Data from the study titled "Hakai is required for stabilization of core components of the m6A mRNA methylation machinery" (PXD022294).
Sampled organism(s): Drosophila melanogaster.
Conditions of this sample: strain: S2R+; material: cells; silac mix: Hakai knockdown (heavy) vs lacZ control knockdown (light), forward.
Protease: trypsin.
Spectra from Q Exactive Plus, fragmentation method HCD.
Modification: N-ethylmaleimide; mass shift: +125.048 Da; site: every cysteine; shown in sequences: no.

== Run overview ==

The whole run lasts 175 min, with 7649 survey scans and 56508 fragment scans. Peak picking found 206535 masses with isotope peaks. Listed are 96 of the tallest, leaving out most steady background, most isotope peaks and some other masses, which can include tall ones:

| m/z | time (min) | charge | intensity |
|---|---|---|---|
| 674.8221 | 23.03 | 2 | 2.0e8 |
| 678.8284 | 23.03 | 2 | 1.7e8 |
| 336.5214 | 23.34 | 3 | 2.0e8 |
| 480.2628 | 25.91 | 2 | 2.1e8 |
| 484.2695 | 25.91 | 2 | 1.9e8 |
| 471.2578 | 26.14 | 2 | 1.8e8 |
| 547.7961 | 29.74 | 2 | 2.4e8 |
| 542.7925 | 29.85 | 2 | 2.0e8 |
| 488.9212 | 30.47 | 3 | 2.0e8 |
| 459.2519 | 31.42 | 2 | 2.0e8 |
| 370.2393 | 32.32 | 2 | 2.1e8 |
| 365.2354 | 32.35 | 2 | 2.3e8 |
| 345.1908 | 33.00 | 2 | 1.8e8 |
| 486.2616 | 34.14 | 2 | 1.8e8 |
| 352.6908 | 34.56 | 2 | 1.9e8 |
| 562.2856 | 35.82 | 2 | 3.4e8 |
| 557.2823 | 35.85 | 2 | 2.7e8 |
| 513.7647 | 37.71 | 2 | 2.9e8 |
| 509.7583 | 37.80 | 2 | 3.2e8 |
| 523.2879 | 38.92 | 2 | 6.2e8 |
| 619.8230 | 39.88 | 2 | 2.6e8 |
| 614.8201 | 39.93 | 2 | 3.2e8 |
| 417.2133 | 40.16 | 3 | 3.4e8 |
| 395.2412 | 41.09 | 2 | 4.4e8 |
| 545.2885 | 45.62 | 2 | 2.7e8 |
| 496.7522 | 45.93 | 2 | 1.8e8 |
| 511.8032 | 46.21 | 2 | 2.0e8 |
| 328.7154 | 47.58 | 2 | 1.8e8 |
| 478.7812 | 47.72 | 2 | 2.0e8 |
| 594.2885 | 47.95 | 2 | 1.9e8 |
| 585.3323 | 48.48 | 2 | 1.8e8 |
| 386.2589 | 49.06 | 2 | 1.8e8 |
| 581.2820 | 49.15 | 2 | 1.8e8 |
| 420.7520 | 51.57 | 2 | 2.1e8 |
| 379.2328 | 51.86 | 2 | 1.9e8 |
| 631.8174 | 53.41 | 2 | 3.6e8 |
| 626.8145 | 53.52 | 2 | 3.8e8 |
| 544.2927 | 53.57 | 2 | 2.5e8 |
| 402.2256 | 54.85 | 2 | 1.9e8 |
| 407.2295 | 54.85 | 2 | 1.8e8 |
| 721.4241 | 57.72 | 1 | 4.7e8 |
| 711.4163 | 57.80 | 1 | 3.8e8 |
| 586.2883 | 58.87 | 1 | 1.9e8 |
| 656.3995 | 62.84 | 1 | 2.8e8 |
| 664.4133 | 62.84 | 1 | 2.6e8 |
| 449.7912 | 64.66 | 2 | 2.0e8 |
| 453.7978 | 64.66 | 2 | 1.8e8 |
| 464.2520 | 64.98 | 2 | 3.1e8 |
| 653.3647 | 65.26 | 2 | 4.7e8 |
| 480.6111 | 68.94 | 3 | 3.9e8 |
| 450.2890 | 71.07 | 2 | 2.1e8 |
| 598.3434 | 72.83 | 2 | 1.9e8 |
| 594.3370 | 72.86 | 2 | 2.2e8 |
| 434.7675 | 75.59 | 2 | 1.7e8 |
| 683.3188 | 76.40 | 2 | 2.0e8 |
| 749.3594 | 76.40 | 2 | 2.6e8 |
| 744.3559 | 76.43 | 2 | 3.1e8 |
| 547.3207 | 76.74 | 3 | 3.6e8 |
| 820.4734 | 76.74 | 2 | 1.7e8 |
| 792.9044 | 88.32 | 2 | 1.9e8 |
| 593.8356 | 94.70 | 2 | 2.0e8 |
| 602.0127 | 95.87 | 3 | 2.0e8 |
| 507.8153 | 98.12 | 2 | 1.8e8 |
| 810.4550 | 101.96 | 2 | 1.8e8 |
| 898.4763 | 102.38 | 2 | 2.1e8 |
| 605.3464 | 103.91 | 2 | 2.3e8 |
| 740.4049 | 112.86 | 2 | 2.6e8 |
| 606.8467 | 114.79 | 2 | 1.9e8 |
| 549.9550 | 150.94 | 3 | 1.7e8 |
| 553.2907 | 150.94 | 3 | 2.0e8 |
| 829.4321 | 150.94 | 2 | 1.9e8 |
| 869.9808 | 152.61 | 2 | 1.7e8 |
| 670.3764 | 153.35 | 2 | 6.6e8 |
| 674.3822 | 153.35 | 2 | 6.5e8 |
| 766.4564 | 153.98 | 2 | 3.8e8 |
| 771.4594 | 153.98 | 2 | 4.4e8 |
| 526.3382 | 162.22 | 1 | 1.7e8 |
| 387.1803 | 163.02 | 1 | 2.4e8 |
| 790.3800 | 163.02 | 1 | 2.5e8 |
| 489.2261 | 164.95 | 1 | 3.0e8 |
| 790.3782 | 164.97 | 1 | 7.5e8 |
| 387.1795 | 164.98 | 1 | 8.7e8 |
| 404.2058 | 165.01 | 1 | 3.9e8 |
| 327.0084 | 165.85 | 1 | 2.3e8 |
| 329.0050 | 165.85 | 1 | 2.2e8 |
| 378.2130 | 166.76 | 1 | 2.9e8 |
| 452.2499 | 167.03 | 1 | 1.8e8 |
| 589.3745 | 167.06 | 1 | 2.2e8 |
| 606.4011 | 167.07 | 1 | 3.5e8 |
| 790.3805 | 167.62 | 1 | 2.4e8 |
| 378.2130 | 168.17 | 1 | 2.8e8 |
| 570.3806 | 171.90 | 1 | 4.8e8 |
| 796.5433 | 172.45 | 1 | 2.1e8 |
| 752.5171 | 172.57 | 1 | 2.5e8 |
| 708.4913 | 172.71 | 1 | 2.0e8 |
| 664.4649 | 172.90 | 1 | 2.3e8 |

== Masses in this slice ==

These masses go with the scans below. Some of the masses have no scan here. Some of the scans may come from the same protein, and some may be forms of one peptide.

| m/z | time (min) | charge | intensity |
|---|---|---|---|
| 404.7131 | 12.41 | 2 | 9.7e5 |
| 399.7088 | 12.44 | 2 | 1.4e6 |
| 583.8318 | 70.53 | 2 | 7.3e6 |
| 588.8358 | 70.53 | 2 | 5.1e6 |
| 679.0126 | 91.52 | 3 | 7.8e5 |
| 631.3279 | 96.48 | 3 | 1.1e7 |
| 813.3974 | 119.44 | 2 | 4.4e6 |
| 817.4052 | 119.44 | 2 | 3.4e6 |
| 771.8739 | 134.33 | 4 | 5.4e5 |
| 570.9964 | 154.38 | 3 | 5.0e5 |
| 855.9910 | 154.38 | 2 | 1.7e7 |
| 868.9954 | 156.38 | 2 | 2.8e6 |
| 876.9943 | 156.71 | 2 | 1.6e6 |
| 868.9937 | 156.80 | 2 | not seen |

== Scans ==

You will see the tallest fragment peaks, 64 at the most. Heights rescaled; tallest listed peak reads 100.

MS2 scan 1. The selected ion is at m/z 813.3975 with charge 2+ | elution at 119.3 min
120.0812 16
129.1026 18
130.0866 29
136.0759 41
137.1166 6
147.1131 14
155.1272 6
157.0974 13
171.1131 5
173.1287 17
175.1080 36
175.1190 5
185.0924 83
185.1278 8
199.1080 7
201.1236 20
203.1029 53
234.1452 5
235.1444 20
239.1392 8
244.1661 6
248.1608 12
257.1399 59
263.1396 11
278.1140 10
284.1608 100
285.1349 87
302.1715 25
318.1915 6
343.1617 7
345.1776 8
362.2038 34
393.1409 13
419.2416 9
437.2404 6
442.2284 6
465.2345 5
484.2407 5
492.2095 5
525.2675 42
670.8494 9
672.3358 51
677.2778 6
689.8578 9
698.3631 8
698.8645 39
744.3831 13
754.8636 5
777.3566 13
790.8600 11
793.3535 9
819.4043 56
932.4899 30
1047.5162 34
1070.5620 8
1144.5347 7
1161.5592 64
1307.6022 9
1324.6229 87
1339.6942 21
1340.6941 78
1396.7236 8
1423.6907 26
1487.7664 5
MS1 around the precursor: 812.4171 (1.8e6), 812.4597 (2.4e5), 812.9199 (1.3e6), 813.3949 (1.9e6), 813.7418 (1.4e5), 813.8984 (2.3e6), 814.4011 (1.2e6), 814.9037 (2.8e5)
Assignments:
- b3-H2O, 284.1608
- y10, 1324.6229
- b2-H2O, 185.0924
- y9, 1161.5592
- y6, 819.4043
- b2, 203.1029
- y5, 672.3358
- y4, 525.2675
- imm. Y, 136.0759
- a2, 175.1080
- y3, 362.2038
- y8, 1047.5162
- y7, 932.4899
- y1-NH3, 130.0866
- y11, 1423.6907
- b3, 302.1715
- internal-VY-CO, 235.1444
- internal-TV, 201.1236
- y1-H2O, 129.1026
- internal-TV-CO, 173.1287
- imm. F, 120.0812
- y1, 147.1131
- internal-YND, 393.1409
- y2, 248.1608
- internal-VY, 263.1396
- internal-YN, 278.1140
- y10-NH3, 1307.6022
- y3-NH3, 345.1776
- y9-NH3, 1144.5347
- internal-NDL, 343.1617
- a4, 437.2404
- b6-NH3, 677.2778
- b4, 465.2345
- internal-VYND, 492.2095
Top candidate: TTVYNDLFFYNTK
Est. probability: 99%
Runners-up: nothing close

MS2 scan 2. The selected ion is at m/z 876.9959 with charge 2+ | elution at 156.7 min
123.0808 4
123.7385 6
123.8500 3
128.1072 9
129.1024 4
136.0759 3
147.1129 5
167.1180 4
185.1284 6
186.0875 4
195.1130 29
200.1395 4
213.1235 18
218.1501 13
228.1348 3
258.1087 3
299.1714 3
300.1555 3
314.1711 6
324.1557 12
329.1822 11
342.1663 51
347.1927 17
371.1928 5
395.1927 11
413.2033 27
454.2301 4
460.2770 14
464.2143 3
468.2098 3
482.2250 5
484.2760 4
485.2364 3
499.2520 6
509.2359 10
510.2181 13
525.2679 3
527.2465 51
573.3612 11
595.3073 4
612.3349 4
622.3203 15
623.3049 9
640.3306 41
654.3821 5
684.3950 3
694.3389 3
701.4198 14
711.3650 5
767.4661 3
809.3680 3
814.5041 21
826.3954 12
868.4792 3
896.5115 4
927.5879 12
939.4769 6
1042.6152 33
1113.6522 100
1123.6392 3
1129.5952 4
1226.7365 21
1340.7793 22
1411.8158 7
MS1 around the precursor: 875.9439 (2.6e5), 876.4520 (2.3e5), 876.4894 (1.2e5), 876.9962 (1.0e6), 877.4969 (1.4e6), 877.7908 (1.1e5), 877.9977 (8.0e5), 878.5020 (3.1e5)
Assignments:
- y10, 1113.6522
- b3, 342.1663
- b5, 527.2465
- b6, 640.3306
- y9, 1042.6152
- b2-H2O, 195.1130
- b4, 413.2033
- y12, 1340.7793
- y11, 1226.7365
- y7, 814.5041
- b2, 213.1235
- y3, 347.1927
- b6-H2O, 622.3203
- y4, 460.2770
- y6, 701.4198
- b5-NH3, 510.2181
- y2, 218.1501
- b3-H2O, 324.1557
- y8, 927.5879
- b8, 826.3954
- b4-H2O, 395.1927
- y3-H2O, 329.1822
- y5, 573.3612
- b5-H2O, 509.2359
- b6-NH3, 623.3049
- a1, 128.1072
- y13, 1411.8158
- a5, 499.2520
- a3, 314.1711
- b9, 939.4769
- a2, 185.1284
- b7, 711.3650
- y1, 147.1129
- y2-H2O, 200.1395
- y1-H2O, 129.1024
- a6, 612.3349
- internal-AN, 186.0875
- internal-QLLE, 484.2760
- b7-NH3, 694.3389
- internal-NI, 228.1348
- b8-NH3, 809.3680
- y6-NH3, 684.3950
- internal-GEA, 258.1087
- internal-IAD, 300.1555
- internal-ANI, 299.1714
- precursor-NH3(2+), 868.4792
Top candidate: (+42.01)-LGEANIADIIQLLEAK
Est. probability: 35%
Runners-up: nothing close

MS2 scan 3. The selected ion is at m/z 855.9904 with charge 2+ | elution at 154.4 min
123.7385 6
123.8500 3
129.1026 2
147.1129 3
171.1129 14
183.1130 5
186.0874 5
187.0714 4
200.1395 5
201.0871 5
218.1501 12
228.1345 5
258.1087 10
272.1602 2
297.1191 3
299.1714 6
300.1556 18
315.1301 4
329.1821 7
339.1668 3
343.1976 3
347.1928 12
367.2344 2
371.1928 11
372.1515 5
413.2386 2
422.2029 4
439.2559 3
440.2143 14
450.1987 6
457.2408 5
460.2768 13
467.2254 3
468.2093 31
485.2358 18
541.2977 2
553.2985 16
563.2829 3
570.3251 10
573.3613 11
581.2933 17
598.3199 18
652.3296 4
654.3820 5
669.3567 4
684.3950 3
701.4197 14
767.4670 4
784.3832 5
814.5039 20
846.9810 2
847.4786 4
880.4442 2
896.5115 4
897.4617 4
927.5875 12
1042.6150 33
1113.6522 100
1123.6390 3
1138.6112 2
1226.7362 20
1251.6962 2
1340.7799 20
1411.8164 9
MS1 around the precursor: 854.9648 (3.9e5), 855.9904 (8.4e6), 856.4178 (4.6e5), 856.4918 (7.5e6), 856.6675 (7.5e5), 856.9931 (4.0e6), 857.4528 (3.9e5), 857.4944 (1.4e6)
Assignments:
- y10, 1113.6522
- y9, 1042.6150
- b5-NH3, 468.2093
- y12, 1340.7799
- y7, 814.5039
- y11, 1226.7362
- b3, 300.1556
- b6, 598.3199
- b5, 485.2358
- b6-NH3, 581.2933
- b2, 171.1129
- y6, 701.4197
- y4, 460.2768
- y3, 347.1928
- y8, 927.5875
- y2, 218.1501
- b4, 371.1928
- y5, 573.3613
- internal-GEA, 258.1087
- a6, 570.3251
- y13, 1411.8164
- y3-H2O, 329.1821
- internal-ANI, 299.1714
- internal-EA, 201.0871
- a5, 457.2408
- internal-NI, 228.1345
- y2-H2O, 200.1395
- b8, 784.3832
- internal-AN, 186.0874
- internal-GEAN, 372.1515
- b7-NH3, 652.3296
- b7, 669.3567
- internal-GE, 187.0714
- b9, 897.4617
- precursor-NH3(2+), 847.4786
- internal-EAN, 315.1301
- y1, 147.1129
- y6-NH3, 684.3950
- a4, 343.1976
- b5-H2O, 467.2254
- internal-EAN-H2O, 297.1191
- internal-IADI, 413.2386
- a3, 272.1602
- b9-NH3, 880.4442
- b12, 1251.6962
- y1-H2O, 129.1026
- b11, 1138.6112
- precursor-H2O(2+), 846.9810
Top candidate: LGEANIADIIQLLEAK
Est. probability: 99%
Runners-up: nothing close

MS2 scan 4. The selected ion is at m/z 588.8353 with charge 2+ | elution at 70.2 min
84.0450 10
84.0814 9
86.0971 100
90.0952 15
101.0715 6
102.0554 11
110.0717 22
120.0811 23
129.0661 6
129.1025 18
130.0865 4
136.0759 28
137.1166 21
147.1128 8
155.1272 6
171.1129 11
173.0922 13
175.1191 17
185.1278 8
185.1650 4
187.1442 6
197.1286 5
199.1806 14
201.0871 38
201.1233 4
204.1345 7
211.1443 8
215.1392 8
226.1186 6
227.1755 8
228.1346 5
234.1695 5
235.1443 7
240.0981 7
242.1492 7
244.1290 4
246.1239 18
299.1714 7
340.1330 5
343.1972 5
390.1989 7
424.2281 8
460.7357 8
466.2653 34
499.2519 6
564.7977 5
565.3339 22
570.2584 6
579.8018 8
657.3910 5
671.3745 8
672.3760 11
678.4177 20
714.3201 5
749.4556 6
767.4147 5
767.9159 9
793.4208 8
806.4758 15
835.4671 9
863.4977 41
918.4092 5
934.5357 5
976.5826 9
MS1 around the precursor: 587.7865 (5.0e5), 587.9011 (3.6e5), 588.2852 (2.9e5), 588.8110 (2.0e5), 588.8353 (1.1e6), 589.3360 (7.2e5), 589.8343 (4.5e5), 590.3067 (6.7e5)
Assignments:
- imm. L/I, 86.0971
- y9, 863.4977
- b2, 201.0871
- y4, 466.2653
- y5, 565.3339
- y6, 678.4177
- y8, 806.4758
- a2, 173.0922
- internal-IG, 171.1129
- imm. E, 102.0554
- imm. E-H2O, 84.0450
- y10, 976.5826
- y1, 185.1278
- internal-GAI, 242.1492
- internal-IGGA, 299.1714
- y7, 749.4556
- internal-GA-CO, 101.0715
- b6, 499.2519
- internal-GA, 129.0661
- internal-IGG, 228.1346
- internal-VP, 197.1286
Top candidate: AEIGGAIVPSPR(+10.01)
Est. probability: 99%
Runners-up: nothing close

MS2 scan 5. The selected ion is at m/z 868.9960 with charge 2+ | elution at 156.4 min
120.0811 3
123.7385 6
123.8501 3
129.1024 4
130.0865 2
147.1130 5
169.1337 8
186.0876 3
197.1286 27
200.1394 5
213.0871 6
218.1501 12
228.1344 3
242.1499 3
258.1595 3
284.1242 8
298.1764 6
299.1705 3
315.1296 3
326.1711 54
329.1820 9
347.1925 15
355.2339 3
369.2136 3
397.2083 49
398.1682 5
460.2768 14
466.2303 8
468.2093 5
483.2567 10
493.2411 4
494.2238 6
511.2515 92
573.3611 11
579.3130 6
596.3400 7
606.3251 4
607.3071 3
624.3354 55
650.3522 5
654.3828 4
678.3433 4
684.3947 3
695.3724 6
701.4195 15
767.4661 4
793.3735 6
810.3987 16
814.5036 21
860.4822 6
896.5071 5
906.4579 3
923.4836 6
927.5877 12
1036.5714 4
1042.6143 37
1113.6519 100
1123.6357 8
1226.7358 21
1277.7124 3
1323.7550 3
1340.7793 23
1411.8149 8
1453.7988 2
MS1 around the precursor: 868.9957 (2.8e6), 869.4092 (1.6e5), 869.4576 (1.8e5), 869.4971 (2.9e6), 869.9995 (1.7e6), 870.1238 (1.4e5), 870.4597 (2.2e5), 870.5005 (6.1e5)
Relative to scan 3, the neutral mass is about 26.01 Da heavier. Recurring here: that scan's y6, y7, y8, y9, y10, y11, y12 and y13. Moved by the same mass: scan 3's b2 to 197.1286, b3 to 326.1711, b4 to 397.2083, b5 to 511.2515, b6 to 624.3354.
Assignments:
- y10, 1113.6519
- b5, 511.2515
- b6, 624.3354
- b3, 326.1711
- b4, 397.2083
- y9, 1042.6143
- b2, 197.1286
- y12, 1340.7793
- y11, 1226.7358
- y7, 814.5036
- b8, 810.3987
- y3, 347.1925
- y6, 701.4195
- y4, 460.2768
- y8, 927.5877
- y2, 218.1501
- y5, 573.3611
- a5, 483.2567
- y3-H2O, 329.1820
- y13, 1411.8149
- a2, 169.1337
- a6, 596.3400
- b8-NH3, 793.3735
- b5-NH3, 494.2238
- precursor-NH3(2+), 860.4822
- b9, 923.4836
- b7, 695.3724
- a3, 298.1764
- y2-H2O, 200.1394
- y1, 147.1130
- b5-H2O, 493.2411
- b7-NH3, 678.3433
- b10, 1036.5714
- y1-H2O, 129.1024
- b6-H2O, 606.3251
- b12, 1277.7124
- b6-NH3, 607.3071
- y6-NH3, 684.3947
- a4, 369.2136
- internal-EAN, 315.1296
- internal-ANI, 299.1705
- y12-NH3, 1323.7550
- internal-AN, 186.0876
- internal-IQ, 242.1499
- b9-NH3, 906.4579
- internal-NI, 228.1344
- internal-IIQ, 355.2339
- y1-NH3, 130.0865
Top candidate: (+26.02)-LGEANIADIIQLLEAK
Est. probability: 70%
Runners-up: nothing close

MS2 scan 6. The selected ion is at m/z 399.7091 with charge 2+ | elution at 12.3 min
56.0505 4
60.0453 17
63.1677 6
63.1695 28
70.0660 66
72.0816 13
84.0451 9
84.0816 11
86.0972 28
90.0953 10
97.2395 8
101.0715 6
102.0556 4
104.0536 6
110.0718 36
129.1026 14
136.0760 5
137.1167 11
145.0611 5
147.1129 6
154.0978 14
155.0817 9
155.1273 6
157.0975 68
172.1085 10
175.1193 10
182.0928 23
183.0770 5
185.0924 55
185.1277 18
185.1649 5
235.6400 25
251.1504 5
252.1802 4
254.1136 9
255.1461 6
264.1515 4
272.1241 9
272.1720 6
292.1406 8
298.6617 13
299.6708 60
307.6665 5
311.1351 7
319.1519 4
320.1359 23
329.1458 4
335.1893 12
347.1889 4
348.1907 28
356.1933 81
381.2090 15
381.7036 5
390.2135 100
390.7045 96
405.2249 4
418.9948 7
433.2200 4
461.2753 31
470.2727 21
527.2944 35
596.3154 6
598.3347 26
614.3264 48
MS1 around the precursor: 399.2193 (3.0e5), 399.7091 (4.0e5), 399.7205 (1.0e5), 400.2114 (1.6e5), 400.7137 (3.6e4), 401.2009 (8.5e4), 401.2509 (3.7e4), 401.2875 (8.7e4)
Assignments:
- precursor-H2O(2+), 390.7045
- y7(2+), 356.1933
- a2, 157.0975
- imm. P, 70.0660
- b2, 185.0924
- y6, 614.3264
- y5, 527.2944
- y4(2+), 235.6400
- y4, 470.2727
- a1, 60.0453
- y6-H2O(2+), 298.6617
- y1, 175.1193
- b3-H2O, 254.1136
- internal-GP, 155.0817
- b3, 272.1241
- b4-H2O, 311.1351
- y6-H2O, 596.3154
- y2, 272.1720
- y2-NH3, 255.1461
- y6(2+), 307.6665
- internal-SG, 145.0611
- y5(2+), 264.1515
- y7-H2O(2+), 347.1889
- b4, 329.1458
Top candidate: SPSGPTPR
Est. probability: 99%
Runners-up: nothing close

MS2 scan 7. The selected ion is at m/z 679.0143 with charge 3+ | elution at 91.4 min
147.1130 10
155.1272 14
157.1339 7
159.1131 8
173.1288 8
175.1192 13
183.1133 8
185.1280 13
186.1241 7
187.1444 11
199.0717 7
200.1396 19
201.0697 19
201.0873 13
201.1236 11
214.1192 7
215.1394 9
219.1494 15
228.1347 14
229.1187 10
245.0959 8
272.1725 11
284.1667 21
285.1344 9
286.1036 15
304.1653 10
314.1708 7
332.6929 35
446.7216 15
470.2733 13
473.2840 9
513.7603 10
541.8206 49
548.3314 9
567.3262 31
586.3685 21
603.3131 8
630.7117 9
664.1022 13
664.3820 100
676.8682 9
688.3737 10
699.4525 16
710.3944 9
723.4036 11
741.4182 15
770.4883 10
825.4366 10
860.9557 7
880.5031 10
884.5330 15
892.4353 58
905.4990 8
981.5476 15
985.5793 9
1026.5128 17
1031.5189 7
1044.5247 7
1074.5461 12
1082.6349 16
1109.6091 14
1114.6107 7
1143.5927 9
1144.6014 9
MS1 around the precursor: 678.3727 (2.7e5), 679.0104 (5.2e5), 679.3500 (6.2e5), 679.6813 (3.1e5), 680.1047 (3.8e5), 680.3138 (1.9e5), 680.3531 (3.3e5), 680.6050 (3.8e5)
Assignments:
- y6, 664.3820
- y7, 892.4353
- y6(2+), 332.6929
- y5, 567.3262
- y5(2+), 284.1667
- b10-H2O, 1026.5128
- y7(2+), 446.7216
- b7, 741.4182
- y4, 470.2733
- y1, 175.1192
- b7-H2O, 723.4036
- y2, 272.1725
- b10-H2O(2+), 513.7603
- b11 isotope, 1144.6014
- b11, 1143.5927
- internal-IEA, 314.1708
- b10, 1044.5247
Top candidate: EGKIEAISESVCPPPTPR
Est. probability: 90%
Runners-up: nothing close

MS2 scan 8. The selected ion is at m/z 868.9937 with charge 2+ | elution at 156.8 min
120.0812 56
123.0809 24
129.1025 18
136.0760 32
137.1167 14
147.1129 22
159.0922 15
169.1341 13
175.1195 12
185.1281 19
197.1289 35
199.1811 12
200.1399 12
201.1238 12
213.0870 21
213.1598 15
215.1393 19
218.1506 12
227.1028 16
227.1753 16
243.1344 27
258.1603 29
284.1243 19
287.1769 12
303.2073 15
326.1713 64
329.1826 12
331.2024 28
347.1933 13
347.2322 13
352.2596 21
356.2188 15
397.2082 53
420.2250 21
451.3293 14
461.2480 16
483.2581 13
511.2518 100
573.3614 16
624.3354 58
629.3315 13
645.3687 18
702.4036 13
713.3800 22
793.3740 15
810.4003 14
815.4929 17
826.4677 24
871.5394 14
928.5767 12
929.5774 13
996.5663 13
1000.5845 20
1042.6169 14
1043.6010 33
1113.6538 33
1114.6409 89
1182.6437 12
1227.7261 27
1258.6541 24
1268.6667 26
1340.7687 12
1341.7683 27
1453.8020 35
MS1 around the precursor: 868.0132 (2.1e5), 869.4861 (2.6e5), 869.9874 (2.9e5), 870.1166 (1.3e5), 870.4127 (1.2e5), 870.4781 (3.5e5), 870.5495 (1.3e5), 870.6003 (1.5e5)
Relative to scan 3, this peptide measures about 26.01 Da heavier. Recurring here: scan 3's y1, y2, y3, y5, y9, y10 and y12. Moved by the same mass: scan 3's b3 to 326.1713, b4 to 397.2082, b5 to 511.2518, b6 to 624.3354, b8 to 810.4003.
Assignments:
- b5, 511.2518
- b3, 326.1713
- b6, 624.3354
- b4, 397.2082
- b2, 197.1289
- y10, 1113.6538
- y1, 147.1129
- y1-H2O, 129.1025
- y5, 573.3614
- b8-NH3, 793.3740
- internal-LLE, 356.2188
- b8, 810.4003
- y9, 1042.6169
- a5, 483.2581
- a2, 169.1341
- y3, 347.1933
- y2-NH3, 201.1238
- y12, 1340.7687
- y2-H2O, 200.1399
- y3-H2O, 329.1826
- y2, 218.1506
Top candidate: (+26.02)-LGEANIADIIQLLEAK
Est. probability: 90%
Runners-up: nothing close

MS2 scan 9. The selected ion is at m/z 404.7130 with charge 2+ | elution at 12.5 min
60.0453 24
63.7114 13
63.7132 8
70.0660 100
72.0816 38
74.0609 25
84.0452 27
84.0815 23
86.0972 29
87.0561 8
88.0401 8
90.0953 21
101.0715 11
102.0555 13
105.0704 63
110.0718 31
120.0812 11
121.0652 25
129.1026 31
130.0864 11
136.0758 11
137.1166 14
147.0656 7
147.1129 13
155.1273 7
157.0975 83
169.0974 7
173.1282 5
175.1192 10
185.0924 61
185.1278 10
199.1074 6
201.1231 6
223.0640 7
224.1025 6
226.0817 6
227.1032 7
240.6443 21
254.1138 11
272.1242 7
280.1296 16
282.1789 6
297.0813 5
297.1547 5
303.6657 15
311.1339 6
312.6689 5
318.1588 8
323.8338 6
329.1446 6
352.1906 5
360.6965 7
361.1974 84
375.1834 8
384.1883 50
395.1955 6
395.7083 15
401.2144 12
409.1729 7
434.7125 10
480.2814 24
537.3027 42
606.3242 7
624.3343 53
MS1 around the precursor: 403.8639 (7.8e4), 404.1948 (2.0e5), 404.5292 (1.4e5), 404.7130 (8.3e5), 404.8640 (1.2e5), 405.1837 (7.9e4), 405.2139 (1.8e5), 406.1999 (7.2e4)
Relative to scan 6, this peptide measures about 10.01 Da heavier. Recurring here: scan 6's b2, b3 and b4. Shifted by that mass, divided by the ion's charge: scan 6's y1 to 185.1278, y2 to 282.1789, y4 to 480.2814, y4(2+) to 240.6443, y5 to 537.3027.
Assignments:
- imm. P, 70.0660
- y7(2+), 361.1974
- a2, 157.0975
- b2, 185.0924
- y6, 624.3343
- y5, 537.3027
- imm. T, 74.0609
- y4, 480.2814
- a1, 60.0453
- y4(2+), 240.6443
- precursor-H2O(2+), 395.7083
- y6-H2O(2+), 303.6657
- b3-H2O, 254.1138
- y1, 185.1278
- b3, 272.1242
- y6-H2O, 606.3242
- b4, 329.1446
- y2, 282.1789
- b4-H2O, 311.1339
- internal-PT, 199.1074
- y7-H2O(2+), 352.1906
- y6(2+), 312.6689
Top candidate: SPSGPTPR(+10.01)
Est. probability: 99%
Runners-up: nothing close

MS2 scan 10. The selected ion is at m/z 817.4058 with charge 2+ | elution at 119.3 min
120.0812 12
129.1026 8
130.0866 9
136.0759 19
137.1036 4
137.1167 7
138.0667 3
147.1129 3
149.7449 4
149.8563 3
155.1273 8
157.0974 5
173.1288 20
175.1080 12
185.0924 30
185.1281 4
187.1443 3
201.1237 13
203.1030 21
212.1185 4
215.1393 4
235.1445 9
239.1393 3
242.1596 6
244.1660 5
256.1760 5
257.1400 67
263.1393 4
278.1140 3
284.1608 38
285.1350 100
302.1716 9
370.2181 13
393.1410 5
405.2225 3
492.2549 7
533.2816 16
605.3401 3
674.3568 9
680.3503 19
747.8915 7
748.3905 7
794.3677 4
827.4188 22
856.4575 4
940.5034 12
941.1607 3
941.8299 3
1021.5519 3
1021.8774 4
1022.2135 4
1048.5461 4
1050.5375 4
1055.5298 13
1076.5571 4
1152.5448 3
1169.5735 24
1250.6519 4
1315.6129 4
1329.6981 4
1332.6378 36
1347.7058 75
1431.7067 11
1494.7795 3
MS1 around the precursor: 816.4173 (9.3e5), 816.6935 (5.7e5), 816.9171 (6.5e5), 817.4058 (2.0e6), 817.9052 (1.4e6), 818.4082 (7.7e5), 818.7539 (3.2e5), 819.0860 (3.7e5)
Compared with scan 1, the neutral mass is about 8.02 Da heavier. Shared peaks include scan 1's b2 and b3. Moved by the same mass: that scan's y1 to 155.1273, y2 to 256.1760, y3 to 370.2181, y4 to 533.2816, y5 to 680.3503.
Assignments:
- b3-H2O, 284.1608
- y10, 1332.6378
- b2-H2O, 185.0924
- y9, 1169.5735
- y6, 827.4188
- b2, 203.1030
- internal-TV-CO, 173.1288
- y5, 680.3503
- imm. Y, 136.0759
- y4, 533.2816
- y3, 370.2181
- internal-TV, 201.1237
- y8, 1055.5298
- imm. F, 120.0812
- y7, 940.5034
- a2, 175.1080
- y11, 1431.7067
- b3, 302.1716
- internal-VY-CO, 235.1445
- y1, 155.1273
- y1-H2O, 137.1167
- y2, 256.1760
- internal-YND, 393.1410
- internal-VY, 263.1393
- y10-NH3, 1315.6129
- internal-YN, 278.1140
- y9-NH3, 1152.5448
Top candidate: TTVYNDLFFYNTK(+8.01)
Est. probability: 99%
Runners-up: nothing close

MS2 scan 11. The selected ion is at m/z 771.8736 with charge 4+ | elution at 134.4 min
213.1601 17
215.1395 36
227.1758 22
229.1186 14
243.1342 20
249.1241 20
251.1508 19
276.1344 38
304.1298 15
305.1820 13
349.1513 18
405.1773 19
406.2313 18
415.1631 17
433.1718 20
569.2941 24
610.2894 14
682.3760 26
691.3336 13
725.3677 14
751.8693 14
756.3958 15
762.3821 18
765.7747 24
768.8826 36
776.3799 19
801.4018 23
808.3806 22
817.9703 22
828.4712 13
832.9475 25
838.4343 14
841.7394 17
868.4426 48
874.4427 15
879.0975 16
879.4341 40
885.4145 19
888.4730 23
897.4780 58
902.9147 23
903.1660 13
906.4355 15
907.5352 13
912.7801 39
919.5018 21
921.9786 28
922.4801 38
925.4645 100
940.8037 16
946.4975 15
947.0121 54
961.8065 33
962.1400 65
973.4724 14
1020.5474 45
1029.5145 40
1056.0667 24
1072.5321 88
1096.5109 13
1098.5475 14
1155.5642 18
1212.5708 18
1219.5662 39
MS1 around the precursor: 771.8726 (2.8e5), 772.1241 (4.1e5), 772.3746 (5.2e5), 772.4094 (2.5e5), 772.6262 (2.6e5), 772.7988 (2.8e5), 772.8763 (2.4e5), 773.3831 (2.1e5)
Assignments:
- y9, 925.4645
- y10, 1072.5321
- y24(3+) isotope, 962.1400
- y8, 868.4426
- y22(3+) isotope, 879.4341
- y18(2+), 1029.5145
- y23(3+), 912.7801
- y11, 1219.5662
- y24(3+), 961.8065
- y6, 682.3760
- y5, 569.2941
- y20(3+), 808.3806
- b4-NH3, 433.1718
- b3, 349.1513
- y11-CH4SO, 1155.5642
- y4, 406.2313
- y22(3+), 879.0975
- y11(2+), 610.2894
- b11(2+), 691.3336
- y3, 305.1820
Top candidate: SNFTLVCHPEKEELIM(+15.99)FGGELYTGTK
Est. probability: 99%
Runners-up: nothing close

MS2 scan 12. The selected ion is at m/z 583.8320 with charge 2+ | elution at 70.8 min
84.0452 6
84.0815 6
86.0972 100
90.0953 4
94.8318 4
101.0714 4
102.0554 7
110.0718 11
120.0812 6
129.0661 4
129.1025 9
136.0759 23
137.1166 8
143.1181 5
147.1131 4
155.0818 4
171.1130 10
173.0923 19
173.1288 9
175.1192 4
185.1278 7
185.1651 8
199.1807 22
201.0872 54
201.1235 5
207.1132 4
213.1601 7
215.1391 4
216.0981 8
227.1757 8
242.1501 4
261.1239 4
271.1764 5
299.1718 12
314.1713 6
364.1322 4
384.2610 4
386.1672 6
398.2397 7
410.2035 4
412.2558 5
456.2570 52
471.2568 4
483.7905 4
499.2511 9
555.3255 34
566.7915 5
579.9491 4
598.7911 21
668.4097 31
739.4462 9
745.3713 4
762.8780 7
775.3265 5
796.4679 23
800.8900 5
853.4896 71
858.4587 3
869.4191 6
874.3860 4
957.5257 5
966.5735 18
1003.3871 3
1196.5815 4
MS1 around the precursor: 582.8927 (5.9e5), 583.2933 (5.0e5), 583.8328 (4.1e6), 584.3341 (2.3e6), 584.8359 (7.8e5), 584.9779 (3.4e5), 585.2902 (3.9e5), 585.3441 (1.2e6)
Against scan 4, the neutral mass is about 10.01 Da lighter. Shared peaks include scan 4's b2 and b6. Shifted by that mass: that scan's y1 to 175.1192, y4 to 456.2570, y5 to 555.3255, y6 to 668.4097, y7 to 739.4462.
Assignments:
- imm. L/I, 86.0972
- y9, 853.4896
- b2, 201.0872
- y4, 456.2570
- y5, 555.3255
- y6, 668.4097
- y8, 796.4679
- a2, 173.0923
- y10, 966.5735
- internal-IGGA, 299.1718
- internal-IG, 171.1130
- y7, 739.4462
- b6, 499.2511
- internal-IV-CO, 185.1651
- imm. E, 102.0554
- internal-IV, 213.1601
- internal-AI, 185.1278
- imm. E-H2O, 84.0452
- b3, 314.1713
- internal-IG-CO, 143.1181
- a6, 471.2568
- internal-GAI, 242.1501
- b5-H2O, 410.2035
- internal-GA-CO, 101.0714
- y1, 175.1192
- internal-GA, 129.0661
- y10(2+), 483.7905
Top candidate: AEIGGAIVPSPR
Est. probability: 99%
Runners-up: nothing close

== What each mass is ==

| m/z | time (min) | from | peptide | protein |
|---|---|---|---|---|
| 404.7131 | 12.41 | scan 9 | SPSGPTPR(+10.01) | LD47970p (Q9VTZ7) |
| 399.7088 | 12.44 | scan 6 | SPSGPTPR | LD47970p (Q9VTZ7) |
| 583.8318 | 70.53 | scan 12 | AEIGGAIVPSPR | LD47970p (Q9VTZ7) |
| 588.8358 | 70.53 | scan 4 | AEIGGAIVPSPR(+10.01) | LD47970p (Q9VTZ7) |
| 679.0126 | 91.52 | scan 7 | EGKIEAISESVCPPPTPR | LD47970p (Q9VTZ7) |
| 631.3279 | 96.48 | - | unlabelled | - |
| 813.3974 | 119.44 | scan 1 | TTVYNDLFFYNTK | LD47970p (Q9VTZ7) |
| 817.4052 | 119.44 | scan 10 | TTVYNDLFFYNTK(+8.01) | LD47970p (Q9VTZ7) |
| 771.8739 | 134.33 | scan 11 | SNFTLVCHPEKEELIM(+15.99)FGGELYTGTK | LD47970p (Q9VTZ7) |
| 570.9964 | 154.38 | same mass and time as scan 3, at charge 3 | LGEANIADIIQLLEAK | LD47970p (Q9VTZ7) |
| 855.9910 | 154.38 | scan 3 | LGEANIADIIQLLEAK | LD47970p (Q9VTZ7) |
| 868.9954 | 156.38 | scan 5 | (+26.02)-LGEANIADIIQLLEAK (uncertain) | LD47970p (Q9VTZ7), if the peptide is right |
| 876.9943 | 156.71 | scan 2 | (+42.01)-LGEANIADIIQLLEAK (only a guess) | LD47970p (Q9VTZ7), if the peptide is right |
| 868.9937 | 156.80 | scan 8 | (+26.02)-LGEANIADIIQLLEAK | LD47970p (Q9VTZ7) |

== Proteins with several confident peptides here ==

- Scans 1, 3, 4, 6, 7, 8, 9, 10, 11 and 12: 6 peptides of LD47970p (anon-WO0172774.58, Q9VTZ7). These scans cover residues 36-108, 117-124 and 226-237 of its 509 residues. Scans 2 and 5 may belong here too.